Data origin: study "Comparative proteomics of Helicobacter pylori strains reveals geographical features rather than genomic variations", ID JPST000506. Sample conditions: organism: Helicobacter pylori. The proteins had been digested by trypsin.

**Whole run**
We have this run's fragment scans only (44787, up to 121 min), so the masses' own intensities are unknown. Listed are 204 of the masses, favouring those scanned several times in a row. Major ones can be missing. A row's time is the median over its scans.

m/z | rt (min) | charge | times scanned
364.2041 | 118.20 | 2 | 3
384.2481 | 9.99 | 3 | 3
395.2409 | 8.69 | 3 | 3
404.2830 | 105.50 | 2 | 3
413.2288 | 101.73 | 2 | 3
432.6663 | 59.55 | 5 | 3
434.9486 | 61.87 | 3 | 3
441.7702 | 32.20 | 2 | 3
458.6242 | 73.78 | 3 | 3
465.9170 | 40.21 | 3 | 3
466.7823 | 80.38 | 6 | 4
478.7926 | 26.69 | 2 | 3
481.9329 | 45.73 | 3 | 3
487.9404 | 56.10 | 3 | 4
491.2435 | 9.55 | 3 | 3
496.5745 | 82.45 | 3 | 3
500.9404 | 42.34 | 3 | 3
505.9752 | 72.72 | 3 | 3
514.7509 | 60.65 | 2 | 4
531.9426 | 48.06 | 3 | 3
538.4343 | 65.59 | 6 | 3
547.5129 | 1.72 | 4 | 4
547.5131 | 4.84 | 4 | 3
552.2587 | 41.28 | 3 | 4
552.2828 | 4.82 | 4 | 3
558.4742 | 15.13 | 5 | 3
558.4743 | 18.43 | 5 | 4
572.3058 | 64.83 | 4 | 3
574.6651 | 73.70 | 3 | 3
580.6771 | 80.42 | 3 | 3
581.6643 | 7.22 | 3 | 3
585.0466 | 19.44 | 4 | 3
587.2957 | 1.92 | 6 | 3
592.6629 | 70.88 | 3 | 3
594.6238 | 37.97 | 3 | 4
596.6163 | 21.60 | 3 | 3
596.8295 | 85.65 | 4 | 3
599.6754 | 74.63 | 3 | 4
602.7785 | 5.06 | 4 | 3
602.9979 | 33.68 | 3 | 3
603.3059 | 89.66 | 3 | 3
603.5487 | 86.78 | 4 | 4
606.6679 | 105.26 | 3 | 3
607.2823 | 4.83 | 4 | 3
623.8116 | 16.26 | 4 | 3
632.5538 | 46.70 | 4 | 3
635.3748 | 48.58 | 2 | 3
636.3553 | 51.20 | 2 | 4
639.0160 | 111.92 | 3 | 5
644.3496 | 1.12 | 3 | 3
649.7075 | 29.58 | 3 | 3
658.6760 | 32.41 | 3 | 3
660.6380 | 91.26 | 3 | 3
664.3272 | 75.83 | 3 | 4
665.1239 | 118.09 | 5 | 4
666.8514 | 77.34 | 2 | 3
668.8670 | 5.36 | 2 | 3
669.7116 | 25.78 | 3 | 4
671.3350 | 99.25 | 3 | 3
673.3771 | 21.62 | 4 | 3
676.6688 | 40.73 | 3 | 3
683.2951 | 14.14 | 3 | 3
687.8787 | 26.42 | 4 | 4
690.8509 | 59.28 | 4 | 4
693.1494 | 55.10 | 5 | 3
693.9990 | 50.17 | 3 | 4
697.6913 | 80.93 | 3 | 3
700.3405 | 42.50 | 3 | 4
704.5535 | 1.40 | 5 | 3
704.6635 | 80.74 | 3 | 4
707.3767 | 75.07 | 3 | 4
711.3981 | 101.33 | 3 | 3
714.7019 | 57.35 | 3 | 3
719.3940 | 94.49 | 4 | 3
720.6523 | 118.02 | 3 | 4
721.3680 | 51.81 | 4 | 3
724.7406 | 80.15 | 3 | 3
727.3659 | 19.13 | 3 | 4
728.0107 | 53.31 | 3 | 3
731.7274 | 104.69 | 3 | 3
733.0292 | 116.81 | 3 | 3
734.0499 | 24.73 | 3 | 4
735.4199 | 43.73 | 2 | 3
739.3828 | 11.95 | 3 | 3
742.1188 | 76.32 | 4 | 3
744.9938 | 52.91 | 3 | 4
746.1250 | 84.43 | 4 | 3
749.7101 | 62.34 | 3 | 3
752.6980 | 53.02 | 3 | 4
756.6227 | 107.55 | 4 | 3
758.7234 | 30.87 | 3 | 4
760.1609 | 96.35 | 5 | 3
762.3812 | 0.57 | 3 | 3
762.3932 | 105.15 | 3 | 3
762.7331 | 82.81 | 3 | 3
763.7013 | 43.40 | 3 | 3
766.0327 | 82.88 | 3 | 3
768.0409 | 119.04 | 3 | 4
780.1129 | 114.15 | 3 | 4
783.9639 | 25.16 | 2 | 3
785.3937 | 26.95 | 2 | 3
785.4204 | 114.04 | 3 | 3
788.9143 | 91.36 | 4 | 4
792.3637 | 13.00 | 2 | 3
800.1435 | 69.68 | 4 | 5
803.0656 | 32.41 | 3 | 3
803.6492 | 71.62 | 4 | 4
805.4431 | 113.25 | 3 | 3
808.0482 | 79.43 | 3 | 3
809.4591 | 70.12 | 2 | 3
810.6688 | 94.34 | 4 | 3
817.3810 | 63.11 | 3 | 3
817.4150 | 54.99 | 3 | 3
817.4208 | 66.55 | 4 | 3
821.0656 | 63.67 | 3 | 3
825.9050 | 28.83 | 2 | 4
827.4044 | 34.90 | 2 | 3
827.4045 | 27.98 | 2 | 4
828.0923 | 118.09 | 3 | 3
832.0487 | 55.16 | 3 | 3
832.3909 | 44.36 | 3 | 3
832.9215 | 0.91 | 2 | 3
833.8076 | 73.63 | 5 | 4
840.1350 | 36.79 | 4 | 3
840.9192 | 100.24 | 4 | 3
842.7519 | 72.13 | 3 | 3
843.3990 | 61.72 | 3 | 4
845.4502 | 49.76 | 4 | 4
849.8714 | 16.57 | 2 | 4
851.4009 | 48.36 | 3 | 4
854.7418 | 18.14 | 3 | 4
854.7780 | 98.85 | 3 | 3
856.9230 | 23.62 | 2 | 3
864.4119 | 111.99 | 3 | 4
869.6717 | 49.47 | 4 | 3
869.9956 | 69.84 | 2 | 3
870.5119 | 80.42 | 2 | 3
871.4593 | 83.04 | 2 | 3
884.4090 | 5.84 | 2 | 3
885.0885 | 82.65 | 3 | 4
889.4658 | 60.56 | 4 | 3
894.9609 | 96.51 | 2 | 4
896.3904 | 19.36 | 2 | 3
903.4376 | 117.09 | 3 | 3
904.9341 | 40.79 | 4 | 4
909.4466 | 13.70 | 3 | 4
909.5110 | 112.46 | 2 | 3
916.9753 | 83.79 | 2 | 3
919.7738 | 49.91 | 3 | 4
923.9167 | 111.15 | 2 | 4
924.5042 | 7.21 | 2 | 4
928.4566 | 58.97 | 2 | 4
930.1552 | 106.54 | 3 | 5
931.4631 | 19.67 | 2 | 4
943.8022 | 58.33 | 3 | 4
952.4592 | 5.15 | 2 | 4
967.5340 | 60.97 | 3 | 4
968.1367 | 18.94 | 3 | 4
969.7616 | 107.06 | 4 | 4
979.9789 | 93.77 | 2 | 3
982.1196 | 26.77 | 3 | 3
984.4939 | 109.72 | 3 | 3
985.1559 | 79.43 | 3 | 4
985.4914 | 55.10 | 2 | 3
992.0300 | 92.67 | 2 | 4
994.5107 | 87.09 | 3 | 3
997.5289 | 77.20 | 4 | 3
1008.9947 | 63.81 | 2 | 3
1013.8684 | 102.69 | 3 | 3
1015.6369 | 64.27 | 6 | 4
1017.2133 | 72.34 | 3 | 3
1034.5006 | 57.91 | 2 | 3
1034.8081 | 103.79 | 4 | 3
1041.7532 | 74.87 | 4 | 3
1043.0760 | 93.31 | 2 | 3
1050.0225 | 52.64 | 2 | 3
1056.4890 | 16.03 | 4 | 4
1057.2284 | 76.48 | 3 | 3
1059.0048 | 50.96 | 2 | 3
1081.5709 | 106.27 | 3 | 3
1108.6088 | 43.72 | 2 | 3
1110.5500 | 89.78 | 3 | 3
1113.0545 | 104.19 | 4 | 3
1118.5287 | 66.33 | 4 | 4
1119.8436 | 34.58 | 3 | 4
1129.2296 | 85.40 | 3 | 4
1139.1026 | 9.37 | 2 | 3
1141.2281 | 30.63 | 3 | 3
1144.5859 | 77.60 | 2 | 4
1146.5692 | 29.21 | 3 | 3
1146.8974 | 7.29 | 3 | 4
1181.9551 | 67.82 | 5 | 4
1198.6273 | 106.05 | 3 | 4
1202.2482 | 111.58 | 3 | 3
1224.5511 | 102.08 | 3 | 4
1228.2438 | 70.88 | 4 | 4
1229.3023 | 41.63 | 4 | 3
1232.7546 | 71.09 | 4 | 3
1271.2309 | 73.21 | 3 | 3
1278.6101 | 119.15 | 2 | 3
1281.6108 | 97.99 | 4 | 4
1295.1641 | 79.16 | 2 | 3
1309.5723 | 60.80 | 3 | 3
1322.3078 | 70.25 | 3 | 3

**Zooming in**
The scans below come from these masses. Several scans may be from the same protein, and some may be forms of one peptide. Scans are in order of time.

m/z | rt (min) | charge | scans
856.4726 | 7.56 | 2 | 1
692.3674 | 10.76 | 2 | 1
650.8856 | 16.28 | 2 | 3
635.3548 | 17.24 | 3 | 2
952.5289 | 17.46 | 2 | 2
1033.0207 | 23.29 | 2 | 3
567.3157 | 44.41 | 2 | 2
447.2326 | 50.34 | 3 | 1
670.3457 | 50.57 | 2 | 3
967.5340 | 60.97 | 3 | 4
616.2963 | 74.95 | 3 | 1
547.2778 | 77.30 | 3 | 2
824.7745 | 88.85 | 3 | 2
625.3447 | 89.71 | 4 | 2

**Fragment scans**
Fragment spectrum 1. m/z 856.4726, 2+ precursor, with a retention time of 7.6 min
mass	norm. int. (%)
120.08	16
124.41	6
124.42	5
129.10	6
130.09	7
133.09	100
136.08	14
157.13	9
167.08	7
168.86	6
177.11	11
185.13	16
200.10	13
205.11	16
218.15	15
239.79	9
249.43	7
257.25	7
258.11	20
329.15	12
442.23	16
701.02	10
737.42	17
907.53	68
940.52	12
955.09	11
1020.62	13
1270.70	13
Peak identities: 218.15 y2, 737.42 y7, 907.53 y9, 1020.62 y10, 1270.70 y12, 185.13 b2, 442.23 b4, 129.10 y1-18, 130.09 y1-17, 157.13 a2, 200.10 int AQ, 258.11 int QE, 329.15 int AQE, 136.08 imm Y
Ranked matches:
- LAQEYSIGLGSVYLAK, tentative
- LAQEYSIGIGSVYLAK, tentative

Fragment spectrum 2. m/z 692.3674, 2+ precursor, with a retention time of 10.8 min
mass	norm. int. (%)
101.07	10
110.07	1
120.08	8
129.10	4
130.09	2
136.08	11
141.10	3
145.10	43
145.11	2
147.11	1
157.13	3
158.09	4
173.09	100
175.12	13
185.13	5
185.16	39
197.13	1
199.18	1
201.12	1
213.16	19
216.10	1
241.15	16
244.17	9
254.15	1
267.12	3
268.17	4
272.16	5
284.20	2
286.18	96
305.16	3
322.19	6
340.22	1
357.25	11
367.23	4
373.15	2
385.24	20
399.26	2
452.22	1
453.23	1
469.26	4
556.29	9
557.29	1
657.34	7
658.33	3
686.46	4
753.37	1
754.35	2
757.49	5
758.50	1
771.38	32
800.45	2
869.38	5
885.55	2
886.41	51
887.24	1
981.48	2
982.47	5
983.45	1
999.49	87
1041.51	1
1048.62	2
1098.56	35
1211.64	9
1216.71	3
Peak identities: 175.12 y1, 322.19 y2, 469.26 y3, 556.29 y4, 657.34 y5, 771.38 y6, 886.41 y7, 999.49 y8, 1098.56 y9, 1211.64 y10, 173.09 b2, 286.18 b3, 385.24 b4, 158.09 y1-17, 305.16 y2-17, 753.37 y6-18, 754.35 y6-17, 869.38 y7-17, 981.48 y8-18, 982.47 y8-17, 268.17 b3-18, 367.23 b4-18, 145.10 a2, 357.25 a4, 157.13 int AL-28, 185.13 int AL, 185.16 int LV-28, 213.16 int LV, 216.10 int NT, 284.20 int ALV, 120.08 imm F
Ranked matches:
- TALVIDNTSFFR, firm

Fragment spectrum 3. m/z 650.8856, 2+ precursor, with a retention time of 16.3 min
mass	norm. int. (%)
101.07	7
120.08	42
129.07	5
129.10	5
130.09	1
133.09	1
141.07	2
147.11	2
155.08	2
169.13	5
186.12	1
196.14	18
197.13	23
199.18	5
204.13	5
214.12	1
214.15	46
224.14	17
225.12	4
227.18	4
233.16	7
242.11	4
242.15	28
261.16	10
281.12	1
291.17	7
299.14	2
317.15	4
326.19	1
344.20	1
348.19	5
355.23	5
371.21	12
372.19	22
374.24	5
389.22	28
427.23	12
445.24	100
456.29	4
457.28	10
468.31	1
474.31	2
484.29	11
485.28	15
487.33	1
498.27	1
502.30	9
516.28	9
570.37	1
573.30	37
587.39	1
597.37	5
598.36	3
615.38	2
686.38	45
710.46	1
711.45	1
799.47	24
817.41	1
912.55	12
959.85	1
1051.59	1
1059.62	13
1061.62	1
Peak identities: 147.11 y1, 204.13 y2, 291.17 y3, 348.19 y4, 445.24 y5, 516.28 y6, 573.30 y7, 686.38 y8, 799.47 y9, 912.55 y10, 1059.62 y11, 242.15 b2, 389.22 b3, 502.30 b4, 615.38 b5, 129.10 y1-18, 130.09 y1-17, 186.12 y2-18, 427.23 y5-18, 498.27 y6-18, 224.14 b2-18, 225.12 b2-17, 371.21 b3-18, 372.19 b3-17, 484.29 b4-18, 485.28 b4-17, 597.37 b5-18, 598.36 b5-17, 710.46 b6-18, 101.07 a1, 214.15 a2, 474.31 a4, 129.07 int GA, 155.08 int PG, 199.18 int LI-28, 227.18 int LI, 233.16 int LF-28, 242.11 int PGS, 261.16 int LF, 299.14 int PGSG, 355.23 int IIGA, 374.24 int LFL, 487.33 int LFLI, 120.08 imm F
Ranked matches:
- QLFLIIGAPGSGK, firm

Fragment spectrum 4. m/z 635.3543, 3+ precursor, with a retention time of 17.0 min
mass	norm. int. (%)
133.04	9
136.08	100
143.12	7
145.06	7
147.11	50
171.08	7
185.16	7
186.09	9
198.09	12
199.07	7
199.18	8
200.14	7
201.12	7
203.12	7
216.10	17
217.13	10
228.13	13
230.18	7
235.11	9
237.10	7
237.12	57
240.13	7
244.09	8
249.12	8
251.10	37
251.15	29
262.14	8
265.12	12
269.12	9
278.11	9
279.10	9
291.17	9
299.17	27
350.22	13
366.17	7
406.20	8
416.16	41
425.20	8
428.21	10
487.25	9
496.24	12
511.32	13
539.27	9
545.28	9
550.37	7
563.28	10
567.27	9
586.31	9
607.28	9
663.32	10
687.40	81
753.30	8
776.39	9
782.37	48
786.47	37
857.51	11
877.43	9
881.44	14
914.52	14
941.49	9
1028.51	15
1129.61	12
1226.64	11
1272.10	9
Peak identities: 147.11 y1, 687.40 y6, 786.47 y7, 857.51 y8, 914.52 y9, 1129.61 y12, 265.12 b2, 563.28 b5, 545.28 b5-18, 237.12 a2, 198.09 int GAS-18, 216.10 int GAS, 228.13 int VGA, 299.17 int NIA, 428.21 int GQEL, 136.08 imm Y
Ranked matches:
- TYNIAIVGASGAVGQELIK, good

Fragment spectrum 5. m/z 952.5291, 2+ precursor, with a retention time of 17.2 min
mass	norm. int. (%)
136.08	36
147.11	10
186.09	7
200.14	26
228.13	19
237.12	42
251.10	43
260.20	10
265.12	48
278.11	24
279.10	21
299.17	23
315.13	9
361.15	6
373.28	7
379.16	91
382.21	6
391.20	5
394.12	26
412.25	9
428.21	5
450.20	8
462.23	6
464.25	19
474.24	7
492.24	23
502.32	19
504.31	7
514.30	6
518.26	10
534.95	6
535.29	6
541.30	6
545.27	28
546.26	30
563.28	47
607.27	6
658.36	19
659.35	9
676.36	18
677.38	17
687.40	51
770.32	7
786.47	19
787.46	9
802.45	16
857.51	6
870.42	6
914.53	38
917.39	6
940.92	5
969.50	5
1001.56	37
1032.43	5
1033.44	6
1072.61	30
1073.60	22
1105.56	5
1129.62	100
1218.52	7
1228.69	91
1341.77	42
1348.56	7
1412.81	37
Same neutral mass as scan 4, in a different charge state and at about the same time. Shared peaks include that scan's b2, b5, y1, y6, y7, y8, y9 and y12.
Peak identities: 147.11 y1, 260.20 y2, 373.28 y3, 502.32 y4, 687.40 y6, 786.47 y7, 857.51 y8, 914.53 y9, 1001.56 y10, 1072.61 y11, 1129.62 y12, 1228.69 y13, 1341.77 y14, 1412.81 y15, 265.12 b2, 379.16 b3, 492.24 b4, 563.28 b5, 676.36 b6, 361.15 b3-18, 474.24 b4-18, 545.27 b5-18, 546.26 b5-17, 658.36 b6-18, 659.35 b6-17, 237.12 a2, 464.25 a4, 535.29 a5, 186.09 int GQ, 200.14 int NI-28, 228.13 int NI, 278.11 int YN, 299.17 int NIA, 315.13 int GQE, 391.20 int YNI, 412.25 int NIAI, 428.21 int GQEL, 462.23 int YNIA, 136.08 imm Y
Ranked matches:
- TYNIAIVGASGAVGQELIK, firm

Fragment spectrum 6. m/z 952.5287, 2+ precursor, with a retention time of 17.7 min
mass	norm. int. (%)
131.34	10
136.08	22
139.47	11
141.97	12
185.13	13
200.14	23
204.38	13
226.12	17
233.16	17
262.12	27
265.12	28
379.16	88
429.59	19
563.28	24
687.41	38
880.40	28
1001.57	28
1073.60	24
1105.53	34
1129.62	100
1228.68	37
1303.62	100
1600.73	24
Same precursor as scan 5. The peaks in common include scan 5's b2, b3, b5, y6, y10, y12 and y13.
Peak identities: 687.41 y6, 1001.57 y10, 1129.62 y12, 1228.68 y13, 265.12 b2, 379.16 b3, 563.28 b5, 185.13 int IA, 136.08 imm Y
Ranked matches:
- TYNIAIVGASGAVGQELIK, good

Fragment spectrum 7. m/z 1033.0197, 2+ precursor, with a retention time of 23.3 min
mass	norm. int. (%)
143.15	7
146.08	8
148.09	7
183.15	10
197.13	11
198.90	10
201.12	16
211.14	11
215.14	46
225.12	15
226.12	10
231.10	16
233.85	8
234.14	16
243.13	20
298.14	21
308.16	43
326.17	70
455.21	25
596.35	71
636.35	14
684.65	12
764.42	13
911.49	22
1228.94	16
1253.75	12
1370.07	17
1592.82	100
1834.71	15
Peak identities: 234.14 y2, 636.35 y6, 764.42 y7, 911.49 y8, 1592.82 y14, 243.13 b2, 225.12 b2-18, 326.17 b3-18, 455.21 b4-18, 215.14 a2, 183.15 int PL-28, 201.12 int SL, 211.14 int PL, 231.10 int TE
Ranked matches:
- EITEPLDENLFQTTSLSK, good

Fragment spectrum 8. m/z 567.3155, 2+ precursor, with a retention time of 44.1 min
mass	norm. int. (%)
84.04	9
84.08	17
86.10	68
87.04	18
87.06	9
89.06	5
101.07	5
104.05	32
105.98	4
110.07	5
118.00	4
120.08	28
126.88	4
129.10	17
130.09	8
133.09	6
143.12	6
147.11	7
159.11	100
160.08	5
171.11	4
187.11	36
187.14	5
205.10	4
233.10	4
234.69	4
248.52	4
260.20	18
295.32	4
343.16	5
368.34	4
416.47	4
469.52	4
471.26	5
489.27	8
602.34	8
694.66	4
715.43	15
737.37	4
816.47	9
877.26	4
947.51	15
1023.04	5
Peak identities: 147.11 y1, 260.20 y2, 489.27 y4, 602.34 y5, 715.43 y6, 816.47 y7, 947.51 y8, 187.11 b2, 129.10 y1-18, 130.09 y1-17, 471.26 y4-18, 159.11 a2, 84.08 imm K-17, 86.10 imm L/I, 87.06 imm N, 104.05 imm M
Ranked matches:
- SVMTLLDNLK, fair
- SVMTLLNDLK, speculative

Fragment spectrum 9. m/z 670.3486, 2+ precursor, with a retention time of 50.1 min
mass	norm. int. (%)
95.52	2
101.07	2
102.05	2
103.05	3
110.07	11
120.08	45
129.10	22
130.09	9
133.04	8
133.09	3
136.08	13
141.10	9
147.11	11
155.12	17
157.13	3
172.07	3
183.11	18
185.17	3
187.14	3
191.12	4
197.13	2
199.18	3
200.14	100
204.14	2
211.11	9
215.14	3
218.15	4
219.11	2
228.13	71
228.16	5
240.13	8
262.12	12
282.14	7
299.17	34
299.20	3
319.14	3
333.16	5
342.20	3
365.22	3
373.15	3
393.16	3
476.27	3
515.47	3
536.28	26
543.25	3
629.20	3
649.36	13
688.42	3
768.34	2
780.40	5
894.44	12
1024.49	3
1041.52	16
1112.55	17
Peak identities: 147.11 y1, 218.15 y2, 365.22 y3, 536.28 y5, 649.36 y6, 780.40 y7, 1041.52 y9, 1112.55 y10, 228.13 b2, 299.17 b3, 129.10 y1-18, 130.09 y1-17, 1024.49 y9-17, 211.11 b2-17, 282.14 b3-17, 543.25 b5-17, 200.14 a2, 172.07 int GN, 191.12 int AF-28, 219.11 int AF, 262.12 int FN, 319.14 int GNF, 333.16 int AFN, 393.16 int FNM, 120.08 imm F
Ranked matches:
- NLAFNMLGNFAK, firm

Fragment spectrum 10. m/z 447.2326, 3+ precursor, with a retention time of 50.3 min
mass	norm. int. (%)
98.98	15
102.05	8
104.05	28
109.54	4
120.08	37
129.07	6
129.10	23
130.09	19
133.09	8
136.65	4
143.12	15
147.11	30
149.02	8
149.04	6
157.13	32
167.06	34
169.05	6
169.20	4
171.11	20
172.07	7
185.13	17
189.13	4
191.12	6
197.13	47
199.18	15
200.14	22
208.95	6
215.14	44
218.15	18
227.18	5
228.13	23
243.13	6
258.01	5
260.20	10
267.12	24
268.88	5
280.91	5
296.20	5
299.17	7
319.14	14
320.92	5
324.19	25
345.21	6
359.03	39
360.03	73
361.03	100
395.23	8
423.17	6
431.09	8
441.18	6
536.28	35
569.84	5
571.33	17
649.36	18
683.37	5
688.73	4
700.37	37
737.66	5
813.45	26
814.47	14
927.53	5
The same neutral mass as scan 9, in a different charge state and at about the same time. Recurring here: that scan's b2, b3, y1, y2, y5 and y6.
Peak identities: 147.11 y1, 218.15 y2, 536.28 y5, 649.36 y6, 228.13 b2, 299.17 b3, 129.10 y1-18, 130.09 y1-17, 200.14 a2, 319.14 int GNF, 104.05 imm M, 120.08 imm F
Ranked matches:
- NLAFNMLGNFAK, firm

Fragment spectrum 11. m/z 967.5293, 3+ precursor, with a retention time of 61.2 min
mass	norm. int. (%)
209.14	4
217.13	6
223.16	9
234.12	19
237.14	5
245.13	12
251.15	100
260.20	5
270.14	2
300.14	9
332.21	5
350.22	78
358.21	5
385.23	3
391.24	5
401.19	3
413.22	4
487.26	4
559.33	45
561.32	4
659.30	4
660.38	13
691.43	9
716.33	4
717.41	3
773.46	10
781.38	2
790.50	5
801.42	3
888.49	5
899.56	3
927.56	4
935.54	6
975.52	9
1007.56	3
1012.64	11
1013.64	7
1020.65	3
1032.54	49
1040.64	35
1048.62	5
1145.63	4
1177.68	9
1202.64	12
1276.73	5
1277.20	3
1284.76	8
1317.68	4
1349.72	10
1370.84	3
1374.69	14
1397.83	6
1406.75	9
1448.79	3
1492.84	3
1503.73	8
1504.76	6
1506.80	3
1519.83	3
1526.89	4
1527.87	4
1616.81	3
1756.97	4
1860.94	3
Peak identities: 260.20 y2, 391.24 y3, 559.33 y5, 660.38 y6, 773.46 y7, 888.49 y8, 975.52 y9, 1032.54 y10, 1145.63 y11, 1202.64 y12, 1317.68 y13, 1374.69 y14, 1503.73 y15, 1616.81 y16, 1860.94 y18, 251.15 b2, 350.22 b3, 561.32 b5, 717.41 b6, 927.56 b8, 1040.64 b9, 1284.76 b11, 1397.83 b12, 1526.89 b13, 332.21 b3-18, 223.16 a2, 899.56 a8, 1012.64 a9, 209.14 int HV-28, 217.13 int PF-28, 237.14 int HV, 245.13 int PF, 270.14 int TPA, 300.14 int PAM, 358.21 int IPF, 401.19 int TPAM, 413.22 int PAMI, 487.26 int PFIE, 659.30 int PFIEGD, 691.43 int PNRPII
Ranked matches:
- LHVPNRPIIPFIEGDGIGSDITPAMIK, fair

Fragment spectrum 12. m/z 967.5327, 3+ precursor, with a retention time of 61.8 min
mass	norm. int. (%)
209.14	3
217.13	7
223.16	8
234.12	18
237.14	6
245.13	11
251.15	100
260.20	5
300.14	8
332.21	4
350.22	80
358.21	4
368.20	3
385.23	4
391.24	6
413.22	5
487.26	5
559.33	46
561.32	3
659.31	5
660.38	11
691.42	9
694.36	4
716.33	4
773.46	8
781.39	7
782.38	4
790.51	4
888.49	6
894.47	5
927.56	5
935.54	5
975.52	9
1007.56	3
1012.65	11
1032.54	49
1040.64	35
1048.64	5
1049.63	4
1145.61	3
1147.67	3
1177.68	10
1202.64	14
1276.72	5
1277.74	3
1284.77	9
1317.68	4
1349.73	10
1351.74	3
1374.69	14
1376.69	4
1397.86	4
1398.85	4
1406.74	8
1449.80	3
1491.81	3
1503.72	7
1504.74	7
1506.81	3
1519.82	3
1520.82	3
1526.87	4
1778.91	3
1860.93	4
Peak identities: 260.20 y2, 391.24 y3, 559.33 y5, 660.38 y6, 773.46 y7, 888.49 y8, 975.52 y9, 1032.54 y10, 1145.61 y11, 1202.64 y12, 1317.68 y13, 1374.69 y14, 1503.72 y15, 1860.93 y18, 251.15 b2, 350.22 b3, 561.32 b5, 927.56 b8, 1040.64 b9, 1284.77 b11, 1397.86 b12, 1526.87 b13, 332.21 b3-18, 223.16 a2, 1012.65 a9, 209.14 int HV-28, 217.13 int PF-28, 237.14 int HV, 245.13 int PF, 300.14 int PAM, 358.21 int IPF, 368.20 int PNR, 413.22 int PAMI, 487.26 int PFIE, 659.31 int PFIEGD, 691.42 int PNRPII, 1398.85 b12 isotope
Ranked matches:
- LHVPNRPIIPFIEGDGIGSDITPAMIK, fair

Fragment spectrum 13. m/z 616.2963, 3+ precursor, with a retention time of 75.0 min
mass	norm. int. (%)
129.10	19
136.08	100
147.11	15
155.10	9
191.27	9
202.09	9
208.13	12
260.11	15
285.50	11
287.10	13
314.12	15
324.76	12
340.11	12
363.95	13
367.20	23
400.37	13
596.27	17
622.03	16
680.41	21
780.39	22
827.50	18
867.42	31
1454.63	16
Peak identities: 147.11 y1, 367.20 y3, 596.27 y5, 780.39 y7, 867.42 y8, 129.10 y1-18, 314.12 b3-18, 260.11 int MQ, 136.08 imm Y
Ranked matches:
- EAMQIYLMSALNDGYK, good

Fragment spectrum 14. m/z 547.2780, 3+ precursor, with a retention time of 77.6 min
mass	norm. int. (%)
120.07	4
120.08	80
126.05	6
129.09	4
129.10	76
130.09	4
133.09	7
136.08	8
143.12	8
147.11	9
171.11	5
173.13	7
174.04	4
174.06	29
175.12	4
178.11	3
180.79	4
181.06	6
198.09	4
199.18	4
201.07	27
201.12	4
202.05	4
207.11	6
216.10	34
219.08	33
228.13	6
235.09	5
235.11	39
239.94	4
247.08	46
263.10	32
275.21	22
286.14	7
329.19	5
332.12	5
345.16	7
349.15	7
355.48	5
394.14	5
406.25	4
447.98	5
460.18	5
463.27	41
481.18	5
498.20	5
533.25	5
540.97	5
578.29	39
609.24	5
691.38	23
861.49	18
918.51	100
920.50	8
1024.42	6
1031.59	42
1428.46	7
Peak identities: 147.11 y1, 275.21 y2, 406.25 y3, 463.27 y4, 578.29 y5, 691.38 y6, 861.49 y8, 918.51 y9, 1031.59 y10, 247.08 b2, 394.14 b3, 481.18 b4, 609.24 b5, 129.10 y1-18, 130.09 y1-17, 219.08 a2, 143.12 int LG-28, 171.11 int LG, 198.09 int SQ-18, 207.11 int FS-28, 216.10 int SQ, 228.13 int LGG, 235.11 int FS, 263.10 int DF, 286.14 int LDG, 329.19 int SQL, 120.08 imm F
Ranked matches:
- MDFSQLGGLLDGMKK, firm

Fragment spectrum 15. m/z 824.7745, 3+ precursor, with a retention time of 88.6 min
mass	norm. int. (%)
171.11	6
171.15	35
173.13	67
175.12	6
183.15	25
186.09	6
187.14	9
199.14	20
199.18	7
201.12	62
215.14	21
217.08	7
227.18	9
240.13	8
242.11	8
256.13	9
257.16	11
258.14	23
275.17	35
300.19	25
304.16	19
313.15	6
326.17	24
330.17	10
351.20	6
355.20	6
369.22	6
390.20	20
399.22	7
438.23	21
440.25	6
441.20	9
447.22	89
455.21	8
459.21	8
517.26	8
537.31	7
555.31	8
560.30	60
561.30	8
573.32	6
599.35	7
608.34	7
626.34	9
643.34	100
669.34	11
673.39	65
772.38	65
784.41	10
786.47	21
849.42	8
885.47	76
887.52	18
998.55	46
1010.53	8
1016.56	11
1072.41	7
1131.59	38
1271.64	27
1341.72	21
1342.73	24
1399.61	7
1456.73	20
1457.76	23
Peak identities: 275.17 y2, 390.20 y3, 447.22 y4, 560.30 y5, 673.39 y6, 786.47 y7, 887.52 y8, 201.12 b2, 300.19 b3, 573.32 b6, 1016.56 b11, 1131.59 b12, 1341.72 b14, 257.16 y2-18, 258.14 y2-17, 369.22 b4-18, 555.31 b6-18, 885.47 b10-18, 998.55 b11-18, 173.13 a2, 171.11 int VA, 187.14 int TI-28, 199.18 int IL-28, 215.14 int TI, 227.18 int IL, 326.17 int IDP, 330.17 int TID, 399.22 int LIGD, 441.20 int DPID, 455.21 int PIDE, 459.21 int IDET, 669.34 int PIDETI, 1342.73 b14 isotope
Ranked matches:
- SLVSSVAGTTIDPIDETILIGDQK, firm

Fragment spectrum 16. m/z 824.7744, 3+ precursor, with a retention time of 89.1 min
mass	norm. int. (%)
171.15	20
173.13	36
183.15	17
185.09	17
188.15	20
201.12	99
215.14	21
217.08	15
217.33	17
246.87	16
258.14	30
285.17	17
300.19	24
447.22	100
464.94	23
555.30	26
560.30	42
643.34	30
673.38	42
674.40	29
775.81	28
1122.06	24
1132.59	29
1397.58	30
Same precursor as scan 15. Recurring here: that scan's b2, b3, y4, y5 and y6.
Peak identities: 447.22 y4, 560.30 y5, 673.38 y6, 201.12 b2, 300.19 b3, 258.14 y2-17, 555.30 b6-18, 173.13 a2, 215.14 int TI
Ranked matches:
- SLVSSVAGTTIDPIDETILIGDQK, tentative

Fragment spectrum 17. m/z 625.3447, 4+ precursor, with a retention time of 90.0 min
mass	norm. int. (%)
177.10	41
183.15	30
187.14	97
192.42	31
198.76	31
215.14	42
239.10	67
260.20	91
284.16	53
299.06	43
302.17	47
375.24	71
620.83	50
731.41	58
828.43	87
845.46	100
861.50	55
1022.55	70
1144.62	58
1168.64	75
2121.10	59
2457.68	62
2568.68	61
Peak identities: 260.20 y2, 1168.64 y9, 375.24 b3, 731.41 b6, 845.46 b7, 828.43 b7-17, 284.16 int LST-18, 302.17 int LST
Ranked matches:
- KFVLENNLSTIAFKDELEFLK, good

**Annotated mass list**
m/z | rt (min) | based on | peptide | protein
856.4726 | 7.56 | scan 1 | LAQEYSIGLGSVYLAK (I or L uncertain) | beta-lactamase (A0ABD6HTE3)
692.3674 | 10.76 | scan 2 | TALVIDNTSFFR | asd
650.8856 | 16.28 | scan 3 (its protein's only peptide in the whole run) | QLFLIIGAPGSGK | adk (rests on one peptide)
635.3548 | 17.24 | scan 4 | TYNIAIVGASGAVGQELIK | a variant or close relative of asd
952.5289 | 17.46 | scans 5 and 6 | TYNIAIVGASGAVGQELIK | a variant or close relative of asd
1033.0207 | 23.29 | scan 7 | EITEPLDENLFQTTSLSK | Protein hydE (A0A7K1P1W0)
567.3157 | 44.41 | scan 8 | SVMTLLDNLK (uncertain) | -
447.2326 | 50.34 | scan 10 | NLAFNMLGNFAK | HP_0035 (or a close relative)
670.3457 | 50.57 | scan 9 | NLAFNMLGNFAK | HP_0035 (or a close relative)
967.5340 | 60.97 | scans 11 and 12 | LHVPNRPIIPFIEGDGIGSDITPAMIK (uncertain) | -
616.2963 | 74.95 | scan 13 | EAMQIYLMSALNDGYK | HP_0035 (or a close relative)
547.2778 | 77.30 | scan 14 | MDFSQLGGLLDGMKK | HP_0035
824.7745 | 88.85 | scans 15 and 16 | SLVSSVAGTTIDPIDETILIGDQK | der
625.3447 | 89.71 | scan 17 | KFVLENNLSTIAFKDELEFLK | Protein hydE (A0A7K1P1W0)

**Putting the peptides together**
- Scans 2, 4, 5 and 6: 2 peptides of Aspartate-semialdehyde dehydrogenase (asd, Q9ZK28) or of its close relatives.
- Scans 7 and 17: 2 peptides of Protein hydE (F7218_07505, A0A7K1P1W0). These scans cover residues 77-94 and 276-296 of its 512 residues.
- Scans 9, 10, 13 and 14: 3 peptides of Nucleoid-associated protein HP_0035 (HP_0035, O24876). These scans cover residues 1-15, 62-77 and 85-96 of its 97 residues. 2 of the peptides could also come from a close relative.